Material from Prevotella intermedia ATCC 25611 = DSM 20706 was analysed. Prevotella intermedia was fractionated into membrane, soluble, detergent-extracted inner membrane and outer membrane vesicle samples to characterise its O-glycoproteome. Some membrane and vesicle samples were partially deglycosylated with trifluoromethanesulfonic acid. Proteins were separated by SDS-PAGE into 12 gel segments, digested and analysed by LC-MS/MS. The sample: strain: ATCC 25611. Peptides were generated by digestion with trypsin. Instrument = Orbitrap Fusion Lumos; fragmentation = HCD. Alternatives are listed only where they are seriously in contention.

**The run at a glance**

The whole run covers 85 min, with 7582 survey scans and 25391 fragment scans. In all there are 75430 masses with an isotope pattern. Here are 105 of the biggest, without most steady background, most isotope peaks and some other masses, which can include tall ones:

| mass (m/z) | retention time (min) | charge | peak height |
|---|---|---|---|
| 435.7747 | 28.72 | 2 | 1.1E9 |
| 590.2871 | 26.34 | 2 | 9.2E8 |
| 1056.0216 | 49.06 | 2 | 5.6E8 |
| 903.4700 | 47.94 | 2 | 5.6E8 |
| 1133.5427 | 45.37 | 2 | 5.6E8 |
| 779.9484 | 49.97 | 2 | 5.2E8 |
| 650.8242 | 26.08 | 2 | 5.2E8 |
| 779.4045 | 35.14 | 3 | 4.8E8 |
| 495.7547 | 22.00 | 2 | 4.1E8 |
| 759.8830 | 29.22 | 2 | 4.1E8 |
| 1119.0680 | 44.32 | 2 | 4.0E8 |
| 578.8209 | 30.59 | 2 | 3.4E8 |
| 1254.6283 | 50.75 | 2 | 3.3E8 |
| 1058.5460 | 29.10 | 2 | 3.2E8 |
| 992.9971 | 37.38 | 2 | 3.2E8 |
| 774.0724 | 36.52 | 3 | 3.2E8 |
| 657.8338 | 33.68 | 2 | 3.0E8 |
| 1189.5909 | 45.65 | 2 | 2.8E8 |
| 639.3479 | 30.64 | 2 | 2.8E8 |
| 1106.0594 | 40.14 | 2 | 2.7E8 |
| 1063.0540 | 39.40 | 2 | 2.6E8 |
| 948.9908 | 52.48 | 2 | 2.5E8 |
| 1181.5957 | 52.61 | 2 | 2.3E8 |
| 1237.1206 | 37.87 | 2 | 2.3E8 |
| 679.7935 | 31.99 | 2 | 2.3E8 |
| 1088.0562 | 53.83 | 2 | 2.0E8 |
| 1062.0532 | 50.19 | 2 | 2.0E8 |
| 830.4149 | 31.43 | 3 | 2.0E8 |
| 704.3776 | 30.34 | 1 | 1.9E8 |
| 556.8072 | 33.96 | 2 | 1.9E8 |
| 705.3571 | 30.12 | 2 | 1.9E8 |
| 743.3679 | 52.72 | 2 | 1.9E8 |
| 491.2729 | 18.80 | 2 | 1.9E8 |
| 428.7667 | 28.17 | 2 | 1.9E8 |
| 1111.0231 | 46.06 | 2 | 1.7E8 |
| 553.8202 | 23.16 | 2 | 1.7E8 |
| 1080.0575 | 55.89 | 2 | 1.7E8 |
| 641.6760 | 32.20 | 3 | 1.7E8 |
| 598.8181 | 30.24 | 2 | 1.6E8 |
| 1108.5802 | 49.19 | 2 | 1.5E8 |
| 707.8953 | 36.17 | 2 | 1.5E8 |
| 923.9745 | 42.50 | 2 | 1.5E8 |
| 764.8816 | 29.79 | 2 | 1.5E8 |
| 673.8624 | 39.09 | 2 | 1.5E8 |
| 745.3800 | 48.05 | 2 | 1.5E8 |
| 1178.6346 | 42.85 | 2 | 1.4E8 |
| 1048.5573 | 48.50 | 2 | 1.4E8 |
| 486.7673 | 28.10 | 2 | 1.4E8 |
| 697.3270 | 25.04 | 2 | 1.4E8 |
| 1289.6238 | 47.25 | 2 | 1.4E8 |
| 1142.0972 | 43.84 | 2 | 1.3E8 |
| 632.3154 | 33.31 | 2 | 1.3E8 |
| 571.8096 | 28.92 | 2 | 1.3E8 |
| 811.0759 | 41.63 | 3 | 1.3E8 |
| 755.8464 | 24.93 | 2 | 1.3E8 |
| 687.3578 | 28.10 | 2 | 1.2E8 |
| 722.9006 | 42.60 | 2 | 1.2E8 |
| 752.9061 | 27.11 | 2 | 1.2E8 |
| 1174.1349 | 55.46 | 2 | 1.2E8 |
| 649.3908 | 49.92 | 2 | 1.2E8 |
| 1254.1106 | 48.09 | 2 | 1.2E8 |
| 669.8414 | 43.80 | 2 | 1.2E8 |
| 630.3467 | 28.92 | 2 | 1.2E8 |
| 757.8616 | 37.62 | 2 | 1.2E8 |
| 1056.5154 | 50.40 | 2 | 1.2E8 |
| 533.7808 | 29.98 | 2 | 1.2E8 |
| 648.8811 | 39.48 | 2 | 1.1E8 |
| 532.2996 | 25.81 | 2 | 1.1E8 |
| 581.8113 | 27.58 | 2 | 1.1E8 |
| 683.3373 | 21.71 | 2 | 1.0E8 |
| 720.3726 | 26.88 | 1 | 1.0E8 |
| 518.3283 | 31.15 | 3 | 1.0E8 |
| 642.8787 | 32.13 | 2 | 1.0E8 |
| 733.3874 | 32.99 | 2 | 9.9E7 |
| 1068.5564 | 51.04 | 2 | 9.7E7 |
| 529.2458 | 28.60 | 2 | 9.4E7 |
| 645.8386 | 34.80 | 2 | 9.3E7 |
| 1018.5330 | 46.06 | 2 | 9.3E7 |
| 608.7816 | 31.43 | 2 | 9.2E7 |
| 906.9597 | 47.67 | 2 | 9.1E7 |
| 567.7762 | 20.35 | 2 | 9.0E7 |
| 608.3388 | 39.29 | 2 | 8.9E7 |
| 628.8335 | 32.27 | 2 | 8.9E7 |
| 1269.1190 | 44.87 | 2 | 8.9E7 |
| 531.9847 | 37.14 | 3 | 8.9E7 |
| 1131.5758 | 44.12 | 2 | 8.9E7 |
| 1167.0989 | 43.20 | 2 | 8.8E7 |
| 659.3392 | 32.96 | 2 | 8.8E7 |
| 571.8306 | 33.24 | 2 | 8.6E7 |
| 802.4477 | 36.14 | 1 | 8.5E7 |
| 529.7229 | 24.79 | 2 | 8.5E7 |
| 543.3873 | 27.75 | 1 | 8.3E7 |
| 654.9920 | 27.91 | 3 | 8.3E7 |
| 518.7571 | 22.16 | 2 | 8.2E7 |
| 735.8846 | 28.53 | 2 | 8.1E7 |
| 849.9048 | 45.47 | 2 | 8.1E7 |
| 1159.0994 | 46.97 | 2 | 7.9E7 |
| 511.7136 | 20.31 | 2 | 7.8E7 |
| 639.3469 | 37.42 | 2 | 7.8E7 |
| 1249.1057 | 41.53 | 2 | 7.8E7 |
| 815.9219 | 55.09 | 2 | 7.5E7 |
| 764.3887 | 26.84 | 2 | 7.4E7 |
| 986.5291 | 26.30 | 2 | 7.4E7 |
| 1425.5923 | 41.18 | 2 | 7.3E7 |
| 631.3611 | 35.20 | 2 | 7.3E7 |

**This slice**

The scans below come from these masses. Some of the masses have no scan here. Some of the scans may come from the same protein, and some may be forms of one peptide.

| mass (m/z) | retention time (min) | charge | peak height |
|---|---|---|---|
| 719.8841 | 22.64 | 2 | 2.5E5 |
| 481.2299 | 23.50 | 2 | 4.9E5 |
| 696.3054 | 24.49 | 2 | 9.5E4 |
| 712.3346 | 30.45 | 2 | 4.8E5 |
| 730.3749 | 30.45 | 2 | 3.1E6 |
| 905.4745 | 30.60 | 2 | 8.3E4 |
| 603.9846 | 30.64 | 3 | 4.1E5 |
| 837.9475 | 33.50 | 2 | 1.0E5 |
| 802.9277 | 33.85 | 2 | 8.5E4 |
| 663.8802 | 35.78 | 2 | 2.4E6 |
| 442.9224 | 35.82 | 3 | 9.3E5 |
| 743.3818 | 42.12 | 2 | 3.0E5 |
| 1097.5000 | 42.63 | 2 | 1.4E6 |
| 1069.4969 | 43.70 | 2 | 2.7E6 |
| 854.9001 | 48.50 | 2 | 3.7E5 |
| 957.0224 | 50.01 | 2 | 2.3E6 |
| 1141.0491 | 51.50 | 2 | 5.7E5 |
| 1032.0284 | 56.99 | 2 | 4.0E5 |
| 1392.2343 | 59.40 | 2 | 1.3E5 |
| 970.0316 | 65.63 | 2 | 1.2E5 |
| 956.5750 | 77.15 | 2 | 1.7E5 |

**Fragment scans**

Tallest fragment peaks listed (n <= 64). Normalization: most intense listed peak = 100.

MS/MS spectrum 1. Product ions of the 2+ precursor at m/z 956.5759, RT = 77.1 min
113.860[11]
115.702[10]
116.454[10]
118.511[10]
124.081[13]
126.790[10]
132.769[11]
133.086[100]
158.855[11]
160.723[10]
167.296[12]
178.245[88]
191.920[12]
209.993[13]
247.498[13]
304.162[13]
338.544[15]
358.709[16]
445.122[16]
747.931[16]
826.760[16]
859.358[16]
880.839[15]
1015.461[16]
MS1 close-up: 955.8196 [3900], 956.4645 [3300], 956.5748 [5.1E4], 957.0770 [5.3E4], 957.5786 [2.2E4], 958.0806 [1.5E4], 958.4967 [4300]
Suggested sequence: unknown

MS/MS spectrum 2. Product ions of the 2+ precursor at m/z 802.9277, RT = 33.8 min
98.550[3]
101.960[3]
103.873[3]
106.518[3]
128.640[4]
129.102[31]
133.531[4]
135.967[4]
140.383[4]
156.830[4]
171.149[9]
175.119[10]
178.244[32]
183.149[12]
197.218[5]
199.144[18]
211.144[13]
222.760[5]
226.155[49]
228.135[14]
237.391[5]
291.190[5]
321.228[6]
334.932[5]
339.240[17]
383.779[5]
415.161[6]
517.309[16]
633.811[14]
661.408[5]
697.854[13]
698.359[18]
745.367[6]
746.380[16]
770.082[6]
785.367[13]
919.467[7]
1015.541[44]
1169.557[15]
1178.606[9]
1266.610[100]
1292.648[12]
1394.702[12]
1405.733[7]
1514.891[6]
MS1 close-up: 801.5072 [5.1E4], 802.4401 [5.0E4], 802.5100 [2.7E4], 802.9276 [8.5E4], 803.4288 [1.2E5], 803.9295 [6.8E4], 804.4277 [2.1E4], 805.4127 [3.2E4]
Suggested sequence: LPKPSYTWDTLQR
Match confidence: 0.99
From: Probable nicotinate-nucleotide adenylyltransferase (nadD, A0A2A6EFU6)
Fragment annotation: y10 at 1266.610, int(PK) at 226.155, y11++ isotope at 698.359, b3 at 339.240, y4 at 517.309, y12++ at 746.380, y9 at 1169.557, y10++ at 633.811, y11++ at 697.854, b2 at 211.144, a2 at 183.149, y11 at 1394.702, y1 at 175.119, y7 at 919.467, b3-H2O at 321.228

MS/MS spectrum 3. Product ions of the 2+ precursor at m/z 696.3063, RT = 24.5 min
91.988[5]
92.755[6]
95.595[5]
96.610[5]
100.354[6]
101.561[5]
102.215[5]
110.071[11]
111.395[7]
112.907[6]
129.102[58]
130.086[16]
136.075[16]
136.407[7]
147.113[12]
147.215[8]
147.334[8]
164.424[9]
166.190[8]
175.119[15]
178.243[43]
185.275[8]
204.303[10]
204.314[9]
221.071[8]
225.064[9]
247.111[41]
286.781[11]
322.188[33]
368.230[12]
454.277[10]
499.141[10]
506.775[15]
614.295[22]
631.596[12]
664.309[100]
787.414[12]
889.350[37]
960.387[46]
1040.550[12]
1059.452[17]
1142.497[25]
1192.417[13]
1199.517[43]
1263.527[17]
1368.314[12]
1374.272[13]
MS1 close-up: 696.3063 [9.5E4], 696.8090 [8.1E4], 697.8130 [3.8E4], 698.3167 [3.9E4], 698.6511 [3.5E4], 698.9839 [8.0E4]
Suggested sequence: KGM(+15.99)VAC(+57.02)DYEFR
Match confidence: 0.99
From: Probable nicotinate-nucleotide adenylyltransferase (nadD, A0A2A6EFU6)
Fragment annotation: prec-CH4SO++ at 664.309, y7 at 960.387, y10-CH4SO at 1199.517, y6 at 889.350, y2 at 322.188, y9-CH4SO at 1142.497, y4 at 614.295, y10 at 1263.527, y8 at 1059.452, immonium Y at 136.075, y1 at 175.119, b4-CH4SO at 368.230

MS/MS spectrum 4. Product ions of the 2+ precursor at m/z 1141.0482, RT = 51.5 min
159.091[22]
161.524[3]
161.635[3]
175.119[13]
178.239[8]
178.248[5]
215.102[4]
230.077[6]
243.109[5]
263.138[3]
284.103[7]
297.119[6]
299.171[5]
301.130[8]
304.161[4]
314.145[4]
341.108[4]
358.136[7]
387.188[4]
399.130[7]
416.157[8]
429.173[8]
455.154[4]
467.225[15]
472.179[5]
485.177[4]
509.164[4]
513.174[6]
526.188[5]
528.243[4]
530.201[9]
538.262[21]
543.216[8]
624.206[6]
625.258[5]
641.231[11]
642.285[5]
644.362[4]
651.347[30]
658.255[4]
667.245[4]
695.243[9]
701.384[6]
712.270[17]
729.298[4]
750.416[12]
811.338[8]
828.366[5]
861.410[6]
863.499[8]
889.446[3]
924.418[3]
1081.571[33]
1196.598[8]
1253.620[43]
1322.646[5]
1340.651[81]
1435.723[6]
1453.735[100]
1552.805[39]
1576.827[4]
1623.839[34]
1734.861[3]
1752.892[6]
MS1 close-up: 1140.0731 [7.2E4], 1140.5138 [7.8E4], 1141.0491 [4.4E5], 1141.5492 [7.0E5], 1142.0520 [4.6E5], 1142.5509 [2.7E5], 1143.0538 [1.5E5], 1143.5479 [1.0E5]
Suggested sequence: WNDNQAVLSGDSMLVLAYER
Match confidence: 0.99
From: Isoprenyl synthetase (CTM50_03070, A0A2D3N9P6)
Fragment annotation: y13 at 1453.735, y12 at 1340.651, y11 at 1253.620, y14 at 1552.805, y15 at 1623.839, y9 at 1081.571, y5 at 651.347, immonium W at 159.091, y4 at 538.262, b6-NH3 at 712.270, y3 at 467.225, y1 at 175.119, y6 at 750.416, b5-NH3 at 641.231, b4 at 530.201, int(DNQA) at 429.173, b2 at 301.130, y7 at 863.499, y10 at 1196.598, b7-NH3 at 811.338, b3 at 416.157, b2-NH3 at 284.103, b3-NH3 at 399.130, int(DNQ) at 358.136, y13-H2O at 1435.723, int(ND) at 230.077, b4-NH3 at 513.174, int(NDNQ) at 472.179, int(NQ) at 243.109, b7 at 828.366, int(QAV) at 299.171, y12-H2O at 1322.646, b6 at 729.298, int(NQA) at 314.145, y2 at 304.161, b5 at 658.255, y16-NH3 at 1734.861, b8-NH3 at 924.418

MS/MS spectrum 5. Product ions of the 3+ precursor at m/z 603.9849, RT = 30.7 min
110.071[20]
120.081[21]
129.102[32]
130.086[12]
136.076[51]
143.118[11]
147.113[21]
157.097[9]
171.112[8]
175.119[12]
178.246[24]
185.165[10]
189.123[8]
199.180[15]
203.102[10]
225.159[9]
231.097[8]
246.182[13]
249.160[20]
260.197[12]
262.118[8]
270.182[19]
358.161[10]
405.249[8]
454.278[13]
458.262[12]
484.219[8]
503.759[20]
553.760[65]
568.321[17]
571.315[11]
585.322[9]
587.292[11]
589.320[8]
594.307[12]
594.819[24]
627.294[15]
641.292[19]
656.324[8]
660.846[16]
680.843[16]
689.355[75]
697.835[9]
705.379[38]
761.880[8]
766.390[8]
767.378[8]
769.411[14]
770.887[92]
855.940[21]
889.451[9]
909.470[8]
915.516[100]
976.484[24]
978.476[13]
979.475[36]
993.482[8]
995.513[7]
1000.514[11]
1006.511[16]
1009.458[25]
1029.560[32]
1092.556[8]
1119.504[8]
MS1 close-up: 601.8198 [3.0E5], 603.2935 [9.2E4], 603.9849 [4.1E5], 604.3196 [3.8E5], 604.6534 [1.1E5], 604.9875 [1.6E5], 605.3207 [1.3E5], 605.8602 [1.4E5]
Suggested sequence: VGIYGGSFNPIHNGHIK
Match confidence: 0.99
From: Probable nicotinate-nucleotide adenylyltransferase (nadD, A0A2A6EFU6)
Fragment annotation: y8 at 915.516, y14++ at 770.887, y13++ at 689.355, immonium Y at 136.076, y6 at 705.379, a2 at 129.102, y9 at 1029.560, y1 at 147.113, y16++ at 855.940, immonium F at 120.081, immonium H at 110.071, b3 at 270.182, y5 at 568.321, y12++ at 660.846, y13-NH3++ at 680.843, y4 at 454.278, y2 at 260.197, y1-NH3 at 130.086, y8++ at 458.262, int(GI-CO) at 143.118, b2 at 157.097, int(GI) at 171.112, int(PIHNGH) at 656.324, int(FN) at 262.118, y14-H2O++ at 761.880

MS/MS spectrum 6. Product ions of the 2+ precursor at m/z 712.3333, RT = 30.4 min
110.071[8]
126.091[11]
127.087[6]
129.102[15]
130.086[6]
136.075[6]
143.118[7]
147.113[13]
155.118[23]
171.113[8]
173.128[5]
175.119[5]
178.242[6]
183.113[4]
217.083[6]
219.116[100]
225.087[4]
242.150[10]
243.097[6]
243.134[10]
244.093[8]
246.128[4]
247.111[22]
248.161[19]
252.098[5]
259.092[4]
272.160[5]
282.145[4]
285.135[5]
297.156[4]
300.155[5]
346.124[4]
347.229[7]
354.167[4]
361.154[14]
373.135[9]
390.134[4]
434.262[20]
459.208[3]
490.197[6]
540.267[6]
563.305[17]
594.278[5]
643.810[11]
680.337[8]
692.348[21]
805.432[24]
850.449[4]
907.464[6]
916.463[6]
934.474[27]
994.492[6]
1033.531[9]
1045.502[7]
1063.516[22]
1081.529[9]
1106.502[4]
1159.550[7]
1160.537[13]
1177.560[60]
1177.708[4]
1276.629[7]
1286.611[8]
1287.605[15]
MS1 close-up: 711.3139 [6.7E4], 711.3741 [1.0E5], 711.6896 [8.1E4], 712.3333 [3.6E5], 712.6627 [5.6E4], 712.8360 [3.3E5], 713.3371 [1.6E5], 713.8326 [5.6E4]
Suggested sequence: M(+15.99)VNEELEESVTK
Match confidence: 0.99
From: Copper resistance protein NlpE (CTI18_00645, A0A2G8I944)
Fragment annotation: a2 at 219.116, y10 at 1177.560, y8 at 934.474, y7 at 805.432, b2 at 247.111, y9 at 1063.516, y6 at 692.348, y4 at 434.262, y2 at 248.161, y5 at 563.305, y1-H2O at 129.102, b3 at 361.154, y10-NH3 at 1160.537, y1 at 147.113, int(EL) at 243.134, int(NEE) at 373.135, prec-CH4SO++ at 680.337, int(NE) at 244.093, y11 at 1276.629, y9-H2O at 1045.502, y10-H2O at 1159.550, y3 at 347.229, y1-NH3 at 130.086, y8-H2O at 916.463, int(ES) at 217.083, b4 at 490.197, b2-CH4SO at 183.113, b3-CH4SO at 297.156, int(EES) at 346.124, int(EE) at 259.092, int(LEES) at 459.208

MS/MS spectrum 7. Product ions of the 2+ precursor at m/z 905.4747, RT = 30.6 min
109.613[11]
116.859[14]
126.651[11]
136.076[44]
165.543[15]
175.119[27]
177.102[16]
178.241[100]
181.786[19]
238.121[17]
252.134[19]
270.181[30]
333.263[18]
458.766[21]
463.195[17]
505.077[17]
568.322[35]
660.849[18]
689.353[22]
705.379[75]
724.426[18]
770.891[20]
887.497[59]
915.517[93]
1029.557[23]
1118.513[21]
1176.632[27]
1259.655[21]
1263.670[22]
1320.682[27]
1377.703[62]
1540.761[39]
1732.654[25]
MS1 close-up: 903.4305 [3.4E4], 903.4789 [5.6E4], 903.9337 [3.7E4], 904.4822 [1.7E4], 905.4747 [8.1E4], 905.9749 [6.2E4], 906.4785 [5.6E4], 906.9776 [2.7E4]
Same neutral mass as scan 5, at another charge and at about the same time. The peaks in common include scan 5's b3, y5, y6, y8, y9, y12++, y13++ and y14++.
Suggested sequence: VGIYGGSFNPIHNGHIK
Match confidence: 0.99
From: Probable nicotinate-nucleotide adenylyltransferase (nadD, A0A2A6EFU6)
Fragment annotation: y8 at 915.517, y6 at 705.379, y13 at 1377.703, immonium Y at 136.076, y14 at 1540.761, y5 at 568.322, b3 at 270.181, y10 at 1176.632, y12 at 1320.682, y9 at 1029.557, y11 at 1263.670, y13++ at 689.353, y14++ at 770.891, y12++ at 660.849

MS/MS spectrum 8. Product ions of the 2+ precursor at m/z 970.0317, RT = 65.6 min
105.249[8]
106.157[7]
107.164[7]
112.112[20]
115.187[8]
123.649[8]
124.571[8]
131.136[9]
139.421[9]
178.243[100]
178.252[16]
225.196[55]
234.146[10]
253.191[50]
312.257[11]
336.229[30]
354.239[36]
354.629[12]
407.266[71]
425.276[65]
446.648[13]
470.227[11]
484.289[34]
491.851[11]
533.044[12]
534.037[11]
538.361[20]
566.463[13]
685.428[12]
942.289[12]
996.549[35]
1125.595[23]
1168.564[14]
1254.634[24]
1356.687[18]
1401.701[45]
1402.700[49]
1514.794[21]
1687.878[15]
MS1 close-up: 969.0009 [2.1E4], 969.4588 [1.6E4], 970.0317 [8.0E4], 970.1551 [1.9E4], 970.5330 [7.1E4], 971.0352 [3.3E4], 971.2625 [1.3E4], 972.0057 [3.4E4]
Suggested sequence: (+26.02)-ILTALFEEGLDNLHISK
Match confidence: 0.90
From: Thiamine phosphate pyrophosphorylase (CLI71_02310, A0A2A6EGL2)
Fragment annotation: b4-H2O at 407.266, b4 at 425.276, a2 at 225.196, b2 at 253.191, y12 isotope at 1402.700, y12 at 1401.701, b3 at 354.239, y9 at 996.549, y4 at 484.289, b3-H2O at 336.229, y11 at 1254.634, y10 at 1125.595, y13 at 1514.794, b5 at 538.361, a1 at 112.112, b6 at 685.428, y2 at 234.146

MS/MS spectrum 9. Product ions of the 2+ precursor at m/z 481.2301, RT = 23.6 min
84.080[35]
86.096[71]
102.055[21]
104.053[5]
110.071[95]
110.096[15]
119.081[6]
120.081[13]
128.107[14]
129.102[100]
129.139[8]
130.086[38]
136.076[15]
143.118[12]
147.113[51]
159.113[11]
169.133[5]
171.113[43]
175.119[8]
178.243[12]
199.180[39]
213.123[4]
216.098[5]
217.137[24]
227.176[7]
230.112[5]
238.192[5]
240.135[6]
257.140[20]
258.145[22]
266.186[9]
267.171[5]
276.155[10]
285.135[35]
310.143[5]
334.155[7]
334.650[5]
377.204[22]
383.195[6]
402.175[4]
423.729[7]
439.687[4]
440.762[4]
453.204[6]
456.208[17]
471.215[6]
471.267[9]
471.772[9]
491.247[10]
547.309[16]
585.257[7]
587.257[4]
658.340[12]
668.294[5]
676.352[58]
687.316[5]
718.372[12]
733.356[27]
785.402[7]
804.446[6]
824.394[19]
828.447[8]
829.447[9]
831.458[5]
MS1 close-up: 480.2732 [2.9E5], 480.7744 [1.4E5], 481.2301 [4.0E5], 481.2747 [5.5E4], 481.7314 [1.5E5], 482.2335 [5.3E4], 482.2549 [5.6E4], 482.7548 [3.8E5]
Suggested sequence: HFWNTEK
Match confidence: 0.99
From: Chorismate-binding protein (CTM62_02240, A0A2D3L510)
Fragment annotation: y1-H2O at 129.102, immonium H at 110.071, y1 at 147.113, y1-NH3 at 130.086, immonium K-NH3 at 84.080, b2 at 285.135, y3 at 377.204, y2-H2O at 258.145, immonium E at 102.055, a2 at 257.140, y6 at 824.394, immonium F at 120.081, y4 at 491.247, y2 at 276.155, b4 at 585.257, b3 at 471.215, b3-H2O at 453.204, b5-H2O at 668.294, b5-H2O++ at 334.650, int(WNT) at 402.175

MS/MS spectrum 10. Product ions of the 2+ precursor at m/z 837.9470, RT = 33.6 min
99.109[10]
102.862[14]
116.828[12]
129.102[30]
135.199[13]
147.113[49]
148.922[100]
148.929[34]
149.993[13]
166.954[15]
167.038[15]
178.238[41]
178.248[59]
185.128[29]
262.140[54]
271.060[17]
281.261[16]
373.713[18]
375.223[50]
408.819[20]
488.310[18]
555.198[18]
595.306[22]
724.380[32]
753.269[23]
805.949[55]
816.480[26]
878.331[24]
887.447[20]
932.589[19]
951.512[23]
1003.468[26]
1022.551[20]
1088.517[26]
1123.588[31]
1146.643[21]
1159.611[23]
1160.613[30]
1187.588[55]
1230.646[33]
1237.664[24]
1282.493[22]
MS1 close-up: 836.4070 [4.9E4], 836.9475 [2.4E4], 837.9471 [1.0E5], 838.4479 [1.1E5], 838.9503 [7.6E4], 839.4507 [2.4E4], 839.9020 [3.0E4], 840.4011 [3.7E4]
Suggested sequence: ALIM(+15.99)AHAYSNVIIDK
Match confidence: 0.99
From: DUF4468 domain-containing protein (CLI71_09730, A0A2A6ECL0)
Fragment annotation: b11 at 1187.588, prec-CH4SO++ at 805.949, y2 at 262.140, y3 at 375.223, y1 at 147.113, y11 at 1230.646, b7 at 724.380, b11-CH4SO at 1123.588, y10 isotope at 1160.613, y1-H2O at 129.102, b2 at 185.128, b10 at 1088.517, y10 at 1159.611, y8 at 951.512, y9 at 1022.551, b8 at 887.447, y4 at 488.310

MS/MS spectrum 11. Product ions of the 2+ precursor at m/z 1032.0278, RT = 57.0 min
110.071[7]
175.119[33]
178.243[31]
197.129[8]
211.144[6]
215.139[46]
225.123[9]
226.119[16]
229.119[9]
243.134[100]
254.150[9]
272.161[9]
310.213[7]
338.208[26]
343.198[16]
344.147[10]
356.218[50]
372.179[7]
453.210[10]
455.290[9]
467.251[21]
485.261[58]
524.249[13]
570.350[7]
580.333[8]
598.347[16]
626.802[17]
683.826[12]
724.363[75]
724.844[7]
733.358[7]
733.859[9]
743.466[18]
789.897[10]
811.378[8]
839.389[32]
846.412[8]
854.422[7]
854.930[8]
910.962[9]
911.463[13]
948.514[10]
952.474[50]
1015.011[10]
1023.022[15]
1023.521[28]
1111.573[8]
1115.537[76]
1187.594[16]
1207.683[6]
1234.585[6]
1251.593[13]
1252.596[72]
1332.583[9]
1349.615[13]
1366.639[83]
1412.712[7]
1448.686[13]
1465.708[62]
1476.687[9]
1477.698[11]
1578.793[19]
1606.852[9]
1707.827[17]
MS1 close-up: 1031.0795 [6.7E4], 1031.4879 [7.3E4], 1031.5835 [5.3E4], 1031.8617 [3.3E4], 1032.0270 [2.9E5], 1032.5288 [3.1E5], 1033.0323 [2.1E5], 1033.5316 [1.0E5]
Suggested sequence: ELLEIVNHYLDSLAYDR
Match confidence: 0.99
From: Isoprenyl synthetase (CTM50_03070, A0A2D3N9P6)
Fragment annotation: b2 at 243.134, y11 at 1366.639, y9 at 1115.537, y6 at 724.363, y10 at 1252.596, y12 at 1465.708, b4 at 485.261, y8 at 952.474, b3 at 356.218, a2 at 215.139, y1 at 175.119, y7 at 839.389, prec-NH3++ at 1023.521, b3-H2O at 338.208, b4-H2O at 467.251, y13 at 1578.793, y14 at 1707.827, y10++ at 626.802, b5 at 598.347, prec-H2O++ at 1023.022, y15++ isotope at 911.463, y11-NH3 at 1349.615, y12-NH3 at 1448.686, y4 at 524.249, y11++ at 683.826, y3 at 453.210, y13++ at 789.897, b8 at 948.514, y12++ isotope at 733.859, y15++ at 910.962, int(SLA-H2O) at 254.150, b2-H2O at 225.123, int(SLA) at 272.161, int(LEIV) at 455.290, int(LD) at 229.119, b9 at 1111.573, y14++ isotope at 854.930, b5-H2O at 580.333, y12-NH3++ at 724.844, immonium H at 110.071, a5 at 570.350, y14++ at 854.422, y12++ at 733.358, y10-H2O at 1234.585

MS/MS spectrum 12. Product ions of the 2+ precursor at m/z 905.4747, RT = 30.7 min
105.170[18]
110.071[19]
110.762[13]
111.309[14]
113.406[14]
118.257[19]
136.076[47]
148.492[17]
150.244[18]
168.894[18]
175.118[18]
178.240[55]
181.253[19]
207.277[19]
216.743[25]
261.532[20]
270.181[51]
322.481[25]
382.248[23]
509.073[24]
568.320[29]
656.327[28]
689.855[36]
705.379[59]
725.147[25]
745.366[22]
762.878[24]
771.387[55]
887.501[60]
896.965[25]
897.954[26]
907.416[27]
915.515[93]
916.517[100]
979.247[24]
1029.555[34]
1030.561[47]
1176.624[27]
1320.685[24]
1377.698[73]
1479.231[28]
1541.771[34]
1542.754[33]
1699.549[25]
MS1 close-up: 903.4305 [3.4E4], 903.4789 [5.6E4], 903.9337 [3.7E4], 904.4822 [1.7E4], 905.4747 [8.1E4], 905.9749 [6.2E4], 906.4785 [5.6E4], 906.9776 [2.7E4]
Same precursor as scan 7 and at about the same time. Shared peaks include that scan's b3, y5, y6, y8, y9, y10, y12 and y13.
Suggested sequence: VGIYGGSFNPIHNGHIK
Match confidence: 0.99
From: Probable nicotinate-nucleotide adenylyltransferase (nadD, A0A2A6EFU6)
Fragment annotation: y8 isotope at 916.517, y8 at 915.515, y13 at 1377.698, y6 at 705.379, b3 at 270.181, immonium Y at 136.076, y9 at 1029.555, y5 at 568.320, int(PIHNGH) at 656.327, y10 at 1176.624, prec-NH3++ at 896.965, y12 at 1320.685, immonium H at 110.071

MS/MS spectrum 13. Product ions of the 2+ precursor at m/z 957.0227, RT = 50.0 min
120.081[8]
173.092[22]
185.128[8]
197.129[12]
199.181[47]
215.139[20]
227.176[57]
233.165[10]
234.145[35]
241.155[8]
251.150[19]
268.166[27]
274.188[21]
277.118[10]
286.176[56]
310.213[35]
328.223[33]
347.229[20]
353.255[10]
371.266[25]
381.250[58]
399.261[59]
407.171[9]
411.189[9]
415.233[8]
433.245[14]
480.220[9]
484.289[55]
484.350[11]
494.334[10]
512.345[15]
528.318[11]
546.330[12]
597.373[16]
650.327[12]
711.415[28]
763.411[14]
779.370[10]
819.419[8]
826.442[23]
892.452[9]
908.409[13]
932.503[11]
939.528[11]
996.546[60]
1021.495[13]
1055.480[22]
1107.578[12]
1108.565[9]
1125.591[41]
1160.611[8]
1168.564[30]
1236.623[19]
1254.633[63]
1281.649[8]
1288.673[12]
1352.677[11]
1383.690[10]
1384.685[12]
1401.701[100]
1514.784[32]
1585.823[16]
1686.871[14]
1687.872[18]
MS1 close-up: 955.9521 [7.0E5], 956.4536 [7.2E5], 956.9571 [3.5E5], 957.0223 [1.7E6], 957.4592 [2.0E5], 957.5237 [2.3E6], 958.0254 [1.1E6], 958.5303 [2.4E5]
Relative to scan 8, this peptide measures about 26.02 Da lighter. The peaks in common include scan 8's y2, y4, y9, y10, y11, y12 and y13. Moved by the same mass: scan 8's b2 to 227.176, b3 to 328.223, b4 to 399.261, b5 to 512.345.
Suggested sequence: ILTALFEEGLDNLHISK
Match confidence: 0.99
From: Thiamine phosphate pyrophosphorylase (CLI71_02310, A0A2A6EGL2)
Fragment annotation: y12 at 1401.701, y11 at 1254.633, y9 at 996.546, b4 at 399.261, b4-H2O at 381.250, b2 at 227.176, int(LTA) at 286.176, y4 at 484.289, a2 at 199.181, y10 at 1125.591, y2 at 234.145, b3-H2O at 310.213, b3 at 328.223, y13 at 1514.784, y6 at 711.415, int(LTA-H2O) at 268.166, a4 at 371.266, y7 at 826.442, int(TA) at 173.092, y3 at 347.229, int(LT) at 215.139, int(LH) at 251.150, y11-H2O at 1236.623, y15 isotope at 1687.872, y14 at 1585.823, y5 at 597.373, b5 at 512.345, y15 at 1686.871, int(TALF) at 433.245, y10-H2O at 1107.578, y12-NH3 at 1384.685, int(LT-H2O) at 197.129, y8 at 939.528, a5 at 484.350, y12-H2O at 1383.690, int(FE) at 277.118, b5-H2O at 494.334, y10-NH3 at 1108.565, int(DNLH) at 480.220, immonium F at 120.081, int(AL) at 185.128

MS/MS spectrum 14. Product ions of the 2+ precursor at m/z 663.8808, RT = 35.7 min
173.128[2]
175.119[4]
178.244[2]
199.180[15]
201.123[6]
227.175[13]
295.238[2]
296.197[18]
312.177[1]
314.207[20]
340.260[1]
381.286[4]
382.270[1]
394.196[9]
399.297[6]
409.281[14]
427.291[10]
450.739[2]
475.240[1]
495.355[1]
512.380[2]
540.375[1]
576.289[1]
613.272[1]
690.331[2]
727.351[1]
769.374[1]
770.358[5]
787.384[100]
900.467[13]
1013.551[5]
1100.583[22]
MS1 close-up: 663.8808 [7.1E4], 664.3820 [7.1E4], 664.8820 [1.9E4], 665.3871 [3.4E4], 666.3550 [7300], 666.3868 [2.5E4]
Suggested sequence: LLSLIPNTYHR
Match confidence: 0.99
From: Thiamine phosphate pyrophosphorylase (CLI71_02310, A0A2A6EGL2)
Fragment annotation: y6 at 787.384, y9 at 1100.583, b3 at 314.207, b3-H2O at 296.197, a2 at 199.180, b4-H2O at 409.281, y7 at 900.467, b2 at 227.175, b4 at 427.291, y6++ at 394.196, a4 at 399.297, int(LS) at 201.123, y6-NH3 at 770.358, y8 at 1013.551, y1 at 175.119, a5 at 512.380, y7++ at 450.739, y5 at 690.331, int(LS-CO) at 173.128, y6-H2O at 769.374, b5 at 540.375, y4 at 576.289, int(PNTYH) at 613.272, y2 at 312.177, y3 at 475.240

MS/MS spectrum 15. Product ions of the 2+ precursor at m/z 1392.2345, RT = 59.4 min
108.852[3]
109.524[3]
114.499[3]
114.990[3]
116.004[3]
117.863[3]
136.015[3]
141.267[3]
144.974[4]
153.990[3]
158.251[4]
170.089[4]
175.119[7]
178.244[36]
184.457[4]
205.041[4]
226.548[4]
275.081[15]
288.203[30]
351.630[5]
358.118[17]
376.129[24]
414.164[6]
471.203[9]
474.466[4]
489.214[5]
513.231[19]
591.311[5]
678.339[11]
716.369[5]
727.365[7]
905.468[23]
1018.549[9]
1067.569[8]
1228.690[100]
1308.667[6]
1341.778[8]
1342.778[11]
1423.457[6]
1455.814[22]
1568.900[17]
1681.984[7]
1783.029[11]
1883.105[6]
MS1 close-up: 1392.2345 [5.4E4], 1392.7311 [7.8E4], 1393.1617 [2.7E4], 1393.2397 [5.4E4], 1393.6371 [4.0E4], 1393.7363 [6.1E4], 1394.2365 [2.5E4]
Suggested sequence: C(+57.02)NTLPSDNVTLLNIPLINISSTDIR
Match confidence: 0.99
From: Probable nicotinate-nucleotide adenylyltransferase (nadD, A0A2A6EFU6)
Fragment annotation: y11 at 1228.690, y2 at 288.203, b3 at 376.129, y8 at 905.468, y13 at 1455.814, int(PSDNV) at 513.231, b3-H2O at 358.118, y14 at 1568.900, b2 at 275.081, y16 at 1783.029, y6 at 678.339, y12 isotope at 1342.778, b4-H2O at 471.203, y9 at 1018.549, y12 at 1341.778, y1 at 175.119, y15 at 1681.984, int(PSDN) at 414.164, b4 at 489.214, y5 at 591.311

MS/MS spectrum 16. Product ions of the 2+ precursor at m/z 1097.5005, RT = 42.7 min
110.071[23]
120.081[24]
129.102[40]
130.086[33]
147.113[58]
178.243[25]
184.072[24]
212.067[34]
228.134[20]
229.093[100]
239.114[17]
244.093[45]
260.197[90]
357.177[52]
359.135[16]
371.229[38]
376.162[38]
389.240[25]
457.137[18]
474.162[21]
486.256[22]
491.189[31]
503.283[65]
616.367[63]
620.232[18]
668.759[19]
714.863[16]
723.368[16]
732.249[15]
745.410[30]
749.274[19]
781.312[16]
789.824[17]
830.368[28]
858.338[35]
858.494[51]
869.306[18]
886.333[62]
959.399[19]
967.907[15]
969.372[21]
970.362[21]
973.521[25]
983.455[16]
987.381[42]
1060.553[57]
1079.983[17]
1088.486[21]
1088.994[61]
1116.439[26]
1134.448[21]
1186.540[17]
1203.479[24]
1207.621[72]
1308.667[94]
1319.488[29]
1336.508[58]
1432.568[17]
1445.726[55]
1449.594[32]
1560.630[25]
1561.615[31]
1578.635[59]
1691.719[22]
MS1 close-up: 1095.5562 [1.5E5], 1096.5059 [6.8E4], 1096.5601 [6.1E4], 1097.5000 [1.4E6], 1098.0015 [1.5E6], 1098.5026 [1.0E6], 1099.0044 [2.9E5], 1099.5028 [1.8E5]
Suggested sequence: NNFDEEHTFSDLELNELK
Match confidence: 0.99
From: Thiamine phosphate pyrophosphorylase (CLI71_02310, A0A2A6EGL2)
Fragment annotation: b2 at 229.093, y11 at 1308.667, y2 at 260.197, y10 at 1207.621, y4 at 503.283, y5 at 616.367, b7 at 886.333, prec-NH3++ at 1088.994, b13 at 1578.635, y1 at 147.113, b11 at 1336.508, y9 at 1060.553, y12 at 1445.726, int(ELN) at 357.177, y7 at 858.494, int(NE) at 244.093, b8 at 987.381, y1-H2O at 129.102, y3-H2O at 371.229, b3 at 376.162, a7 at 858.338, b2-NH3 at 212.067, y1-NH3 at 130.086, b12 at 1449.594, b13-NH3 at 1561.615, b4 at 491.189, y6 at 745.410, b11-NH3 at 1319.488, b9-H2O at 1116.439, y8 at 973.521, b13-H2O at 1560.630, y3 at 389.240, immonium F at 120.081, b10-H2O at 1203.479, immonium H at 110.071, b14 at 1691.719, y4-NH3 at 486.256, b8-H2O at 969.372, b9 at 1134.448, b4-NH3 at 474.162, prec-H2O++ at 1088.486, b8-NH3 at 970.362, int(LN) at 228.134, b6 at 749.274, b16-NH3++ at 959.399, b11++ at 668.759, b5 at 620.232, b7-NH3 at 869.306, b13++ at 789.824, int(HT) at 239.114, b12-NH3 at 1432.568, b3-NH3 at 359.135, b13-NH3++ at 781.312, y12++ at 723.368, y16++ at 983.455, b16++ at 967.907, b6-NH3 at 732.249

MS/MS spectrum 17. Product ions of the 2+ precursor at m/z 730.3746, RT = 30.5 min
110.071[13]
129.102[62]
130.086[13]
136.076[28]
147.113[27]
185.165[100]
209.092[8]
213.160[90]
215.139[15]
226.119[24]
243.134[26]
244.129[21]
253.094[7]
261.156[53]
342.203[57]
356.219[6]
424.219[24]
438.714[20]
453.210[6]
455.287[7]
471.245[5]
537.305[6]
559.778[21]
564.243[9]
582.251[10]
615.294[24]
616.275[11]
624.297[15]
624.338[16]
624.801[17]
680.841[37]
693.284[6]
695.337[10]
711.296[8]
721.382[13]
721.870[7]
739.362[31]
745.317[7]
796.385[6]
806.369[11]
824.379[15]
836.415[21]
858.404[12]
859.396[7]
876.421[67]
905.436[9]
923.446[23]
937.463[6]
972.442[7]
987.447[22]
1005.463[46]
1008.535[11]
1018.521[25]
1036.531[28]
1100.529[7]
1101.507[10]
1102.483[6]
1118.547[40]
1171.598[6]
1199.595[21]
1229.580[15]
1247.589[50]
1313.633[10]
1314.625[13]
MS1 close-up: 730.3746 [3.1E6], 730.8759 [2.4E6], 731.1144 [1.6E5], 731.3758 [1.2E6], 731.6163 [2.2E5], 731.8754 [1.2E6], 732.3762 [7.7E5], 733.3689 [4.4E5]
Suggested sequence: VLELEHDSLYNK
Match confidence: 0.99
From: Transcription termination/antitermination protein NusA (nusA, A0A0H5AZ70)
Fragment annotation: a2 at 185.165, b2 at 213.160, y7 at 876.421, y1-H2O at 129.102, b3 at 342.203, y2 at 261.156, y10 at 1247.589, y8 at 1005.463, y9 at 1118.547, y11++ at 680.841, y6 at 739.362, immonium Y at 136.076, b9 at 1036.531, y1 at 147.113, int(LE) at 243.134, b9-H2O at 1018.521, y3 at 424.219, y10-H2O++ at 615.294, b8 at 923.446, y8-H2O at 987.447, y9++ at 559.778, b7 at 836.415, b10 at 1199.595, y2-NH3 at 244.129, y7++ at 438.714, y10++ isotope at 624.801, y5 at 624.338, int(LE-CO) at 215.139, y10++ at 624.297, y10-H2O at 1229.580, immonium H at 110.071, y1-NH3 at 130.086, b11 isotope at 1314.625, b6 at 721.382, y7-H2O at 858.404, a9 at 1008.535, b11 at 1313.633, b8-H2O at 905.436, y7-NH3 at 859.396, y9-H2O at 1100.529, int(HD) at 253.094, b4 at 455.287, int(HDSL) at 453.210, y4 at 537.305, int(LEL) at 356.219, a10 at 1171.598

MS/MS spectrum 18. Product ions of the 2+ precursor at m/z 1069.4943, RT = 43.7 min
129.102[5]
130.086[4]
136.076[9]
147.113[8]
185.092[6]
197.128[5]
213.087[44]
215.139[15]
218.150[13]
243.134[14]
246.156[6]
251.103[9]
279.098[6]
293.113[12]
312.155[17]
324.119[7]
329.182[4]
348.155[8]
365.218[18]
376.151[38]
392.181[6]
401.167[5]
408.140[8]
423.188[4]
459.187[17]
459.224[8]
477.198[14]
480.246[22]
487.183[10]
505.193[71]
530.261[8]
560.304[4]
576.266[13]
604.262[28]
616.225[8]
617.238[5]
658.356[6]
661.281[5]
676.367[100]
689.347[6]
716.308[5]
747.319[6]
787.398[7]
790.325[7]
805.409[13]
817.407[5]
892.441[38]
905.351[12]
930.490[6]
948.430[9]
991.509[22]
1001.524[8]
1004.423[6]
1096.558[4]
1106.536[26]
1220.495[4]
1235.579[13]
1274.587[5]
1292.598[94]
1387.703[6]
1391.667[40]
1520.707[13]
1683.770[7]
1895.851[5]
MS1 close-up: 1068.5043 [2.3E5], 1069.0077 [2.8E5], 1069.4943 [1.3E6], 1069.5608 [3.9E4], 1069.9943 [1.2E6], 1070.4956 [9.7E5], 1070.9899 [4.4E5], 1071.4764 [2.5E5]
Suggested sequence: IEPDYEVGEDVSEPVDFAK
Match confidence: 0.99
From: Transcription termination/antitermination protein NusA (nusA, A0A0H5AZ70)
Fragment annotation: y6 at 676.367, y12 at 1292.598, int(EPDY) at 505.193, int(PD) at 213.087, y13 at 1391.667, int(PDY) at 376.151, y8 at 892.441, int(PDYEV) at 604.262, y10 at 1106.536, y9 at 991.509, y4 at 480.246, y3 at 365.218, int(PVD) at 312.155, a2 at 215.139, b2 at 243.134, y11 at 1235.579, y2 at 218.150, y14 at 1520.707, y7 at 805.409, int(YE) at 293.113, y17++ at 948.430, immonium Y at 136.076, int(DY-CO) at 251.103, int(DYE) at 408.140, y1 at 147.113, int(PVDFA) at 530.261, int(PVDF) at 459.224, y15 at 1683.770, y7-H2O at 787.398, int(YEV) at 392.181, y6-H2O at 658.356, int(DY) at 279.098, b6 at 747.319, int(PD-CO) at 185.092, int(PV) at 197.128, y1-H2O at 129.102, y17 at 1895.851, int(VGED) at 401.167, y12-H2O at 1274.587, int(PDYEVG) at 661.281, y1-NH3 at 130.086

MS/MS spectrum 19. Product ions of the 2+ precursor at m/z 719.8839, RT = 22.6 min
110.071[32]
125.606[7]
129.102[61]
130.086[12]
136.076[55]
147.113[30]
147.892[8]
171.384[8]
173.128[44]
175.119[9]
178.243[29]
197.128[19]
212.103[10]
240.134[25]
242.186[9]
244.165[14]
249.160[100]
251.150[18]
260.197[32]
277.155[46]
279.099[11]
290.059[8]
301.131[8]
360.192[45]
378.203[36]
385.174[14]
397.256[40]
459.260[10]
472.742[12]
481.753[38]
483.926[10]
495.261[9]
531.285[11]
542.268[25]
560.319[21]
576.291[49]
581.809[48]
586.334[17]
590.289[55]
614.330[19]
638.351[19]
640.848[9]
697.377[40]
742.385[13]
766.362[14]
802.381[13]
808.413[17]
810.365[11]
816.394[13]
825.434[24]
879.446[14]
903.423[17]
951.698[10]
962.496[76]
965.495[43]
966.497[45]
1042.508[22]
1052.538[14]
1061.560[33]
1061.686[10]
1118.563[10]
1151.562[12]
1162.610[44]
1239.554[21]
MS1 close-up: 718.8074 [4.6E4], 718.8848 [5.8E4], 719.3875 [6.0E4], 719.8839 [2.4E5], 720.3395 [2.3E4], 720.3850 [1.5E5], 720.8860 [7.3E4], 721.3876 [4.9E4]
Suggested sequence: YITVHQHYHLK
Match confidence: 0.99
From: Thiamine phosphate pyrophosphorylase (CLI71_02310, A0A2A6EGL2)
Fragment annotation: a2 at 249.160, y7 at 962.496, y1-H2O at 129.102, b9++ at 590.289, immonium Y at 136.076, y9++ at 581.809, b2 at 277.155, b3-H2O at 360.192, y9 at 1162.610, y5 at 697.377, y3 at 397.256, y7++ at 481.753, b3 at 378.203, y8 at 1061.560, y2 at 260.197, immonium H at 110.071, y1 at 147.113, y6 at 825.434, b8 at 1042.508, y4 at 560.319, y10++ at 638.351, b5 at 614.330, int(HL) at 251.150, y6-NH3 at 808.413, a5 at 586.334, b7 at 879.446, b6 at 742.385, y1-NH3 at 130.086, y8++ at 531.285, b4-H2O at 459.260, y2-H2O at 242.186, int(HY) at 301.131

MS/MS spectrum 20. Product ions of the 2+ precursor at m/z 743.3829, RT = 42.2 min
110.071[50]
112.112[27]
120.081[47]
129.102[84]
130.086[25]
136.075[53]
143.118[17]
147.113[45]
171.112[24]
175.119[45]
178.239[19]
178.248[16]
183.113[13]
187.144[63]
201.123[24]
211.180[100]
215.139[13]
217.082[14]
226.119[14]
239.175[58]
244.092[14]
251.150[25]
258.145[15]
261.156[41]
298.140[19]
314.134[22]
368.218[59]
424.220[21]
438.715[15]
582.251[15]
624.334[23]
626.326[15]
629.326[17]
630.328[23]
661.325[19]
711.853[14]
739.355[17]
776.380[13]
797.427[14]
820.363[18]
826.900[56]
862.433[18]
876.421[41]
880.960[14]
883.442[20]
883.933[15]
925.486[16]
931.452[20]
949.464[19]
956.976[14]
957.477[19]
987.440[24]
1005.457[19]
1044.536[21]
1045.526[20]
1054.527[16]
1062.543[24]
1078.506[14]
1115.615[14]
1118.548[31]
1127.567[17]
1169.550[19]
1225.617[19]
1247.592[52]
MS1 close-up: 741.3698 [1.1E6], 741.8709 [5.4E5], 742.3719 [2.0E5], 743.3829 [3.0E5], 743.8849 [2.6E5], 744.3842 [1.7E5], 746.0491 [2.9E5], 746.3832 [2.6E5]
Compared with scan 17, this peptide measures about 26.02 Da heavier. The peaks in common include that scan's y3, y5, y6, y7, y7++, y8, y9 and y10. Moved by the same mass: that scan's b2 to 239.175, b3 to 368.218, b7 to 862.433, b8 to 949.464, b9 to 1062.543.
Suggested sequence: (+26.02)-VLELEHDSLYNK
Match confidence: 0.65
Close rivals: none of these (0.35)
From: Transcription termination/antitermination protein NusA (nusA, A0A0H5AZ70), if the peptide is right
Fragment annotation: a2 at 211.180, y1-H2O at 129.102, b3 at 368.218, b2 at 239.175, immonium Y at 136.075, y10 at 1247.592, immonium H at 110.071, y1 at 147.113, y7 at 876.421, y2 at 261.156, y9 at 1118.548, y1-NH3 at 130.086, int(SL) at 201.123, b9 at 1062.543, y5 at 624.334, y3 at 424.220, b9-H2O at 1044.536, b8-H2O at 931.452, b8 at 949.464, b11-H2O++ at 661.325, b10 at 1225.617, y8 at 1005.457, b7 at 862.433, y6 at 739.355, y7++ at 438.715, int(SL-H2O) at 183.113

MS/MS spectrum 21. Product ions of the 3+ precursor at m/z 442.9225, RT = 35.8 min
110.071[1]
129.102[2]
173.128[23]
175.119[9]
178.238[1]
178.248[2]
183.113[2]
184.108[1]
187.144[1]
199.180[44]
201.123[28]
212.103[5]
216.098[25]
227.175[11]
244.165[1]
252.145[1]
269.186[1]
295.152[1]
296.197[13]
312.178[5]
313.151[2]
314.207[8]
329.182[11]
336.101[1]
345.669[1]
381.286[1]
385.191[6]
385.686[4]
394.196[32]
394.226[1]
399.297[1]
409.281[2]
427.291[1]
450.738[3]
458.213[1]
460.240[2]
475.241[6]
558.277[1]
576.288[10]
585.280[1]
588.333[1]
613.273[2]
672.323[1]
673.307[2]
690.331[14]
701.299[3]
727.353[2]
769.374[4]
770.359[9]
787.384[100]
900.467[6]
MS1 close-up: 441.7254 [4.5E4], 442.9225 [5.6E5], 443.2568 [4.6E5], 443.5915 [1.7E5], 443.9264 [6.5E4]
The same neutral mass as scan 14, in a different charge state and at about the same time. Recurring here: that scan's y2, y3, y4, y5, y6, y6++, y7 and y7++.
Suggested sequence: LLSLIPNTYHR
Match confidence: 0.99
From: Thiamine phosphate pyrophosphorylase (CLI71_02310, A0A2A6EGL2)
Fragment annotation: y6 at 787.384, a2 at 199.180, y6++ at 394.196, int(LS) at 201.123, int(NT) at 216.098, int(LS-CO) at 173.128, y5 at 690.331, b3-H2O at 296.197, b2 at 227.175, y4 at 576.288, y6-NH3 at 770.359, y1 at 175.119, b3 at 314.207, y7 at 900.467, y3 at 475.241, y6-H2O++ at 385.191, y2 at 312.178, int(PN) at 212.103, y6-NH3++ at 385.686, y6-H2O at 769.374, y7++ at 450.738, int(PNTYH) at 613.273, b4-H2O at 409.281, int(PNT) at 313.151, y5-NH3 at 673.307, int(LS-H2O) at 183.113, y5++ at 345.669, y2-NH3 at 295.152, immonium H at 110.071, int(PN-CO) at 184.108, y5-H2O at 672.323, a4 at 399.297, b4 at 427.291, y3-NH3 at 458.213, y4-H2O at 558.277

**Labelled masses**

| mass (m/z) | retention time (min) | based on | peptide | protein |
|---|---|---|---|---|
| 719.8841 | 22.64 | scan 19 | YITVHQHYHLK | Thiamine phosphate pyrophosphorylase (A0A2A6EGL2) |
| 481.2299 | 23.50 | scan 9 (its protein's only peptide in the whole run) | HFWNTEK | Chorismate-binding protein (A0A2D3L510) (rests on one peptide) |
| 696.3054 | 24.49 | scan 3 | KGM(+15.99)VAC(+57.02)DYEFR | nadD |
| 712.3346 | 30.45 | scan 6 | M(+15.99)VNEELEESVTK | Copper resistance protein NlpE (A0A2G8I944) |
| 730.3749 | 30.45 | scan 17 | VLELEHDSLYNK | nusA |
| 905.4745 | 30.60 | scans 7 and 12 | VGIYGGSFNPIHNGHIK | nadD |
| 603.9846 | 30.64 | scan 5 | VGIYGGSFNPIHNGHIK | nadD |
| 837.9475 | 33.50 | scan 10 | ALIM(+15.99)AHAYSNVIIDK | DUF4468 domain-containing protein (A0A2A6ECL0) |
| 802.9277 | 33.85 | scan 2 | LPKPSYTWDTLQR | nadD |
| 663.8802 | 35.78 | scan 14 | LLSLIPNTYHR | Thiamine phosphate pyrophosphorylase (A0A2A6EGL2) |
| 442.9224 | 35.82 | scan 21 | LLSLIPNTYHR | Thiamine phosphate pyrophosphorylase (A0A2A6EGL2) |
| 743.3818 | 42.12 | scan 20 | (+26.02)-VLELEHDSLYNK (uncertain) | nusA, if the peptide is right |
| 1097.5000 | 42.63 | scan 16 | NNFDEEHTFSDLELNELK | Thiamine phosphate pyrophosphorylase (A0A2A6EGL2) |
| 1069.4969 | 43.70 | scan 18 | IEPDYEVGEDVSEPVDFAK | nusA |
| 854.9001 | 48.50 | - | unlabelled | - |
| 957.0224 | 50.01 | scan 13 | ILTALFEEGLDNLHISK | Thiamine phosphate pyrophosphorylase (A0A2A6EGL2) |
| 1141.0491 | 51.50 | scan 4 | WNDNQAVLSGDSMLVLAYER | Isoprenyl synthetase (A0A2D3N9P6) |
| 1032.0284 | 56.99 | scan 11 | ELLEIVNHYLDSLAYDR | Isoprenyl synthetase (A0A2D3N9P6) |
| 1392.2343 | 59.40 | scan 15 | C(+57.02)NTLPSDNVTLLNIPLINISSTDIR | nadD |
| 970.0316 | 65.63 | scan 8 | (+26.02)-ILTALFEEGLDNLHISK | Thiamine phosphate pyrophosphorylase (A0A2A6EGL2) |
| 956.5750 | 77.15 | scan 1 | unlabelled | - |

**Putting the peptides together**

- Scans 2, 3, 5, 7, 12 and 15: 4 peptides of Probable nicotinate-nucleotide adenylyltransferase (nadD, A0A2A6EFU6). These scans cover residues 3-19, 67-90 and 141-165 of its 193 residues.
- Scans 4 and 11: 2 peptides of Isoprenyl synthetase (CTM50_03070, A0A2D3N9P6). These scans cover residues 7-23 and 99-118 of its 325 residues.
- Scans 8, 13, 14, 16, 19 and 21: 4 peptides of Thiamine phosphate pyrophosphorylase (CLI71_02310, A0A2A6EGL2). These scans cover residues 18-34, 45-66 and 122-139 of its 203 residues.
- Scans 17 and 18: 2 peptides of Transcription termination/antitermination protein NusA (nusA, A0A0H5AZ70). These scans cover residues 92-110 and 127-138 of its 420 residues. Scan 20 may belong here too.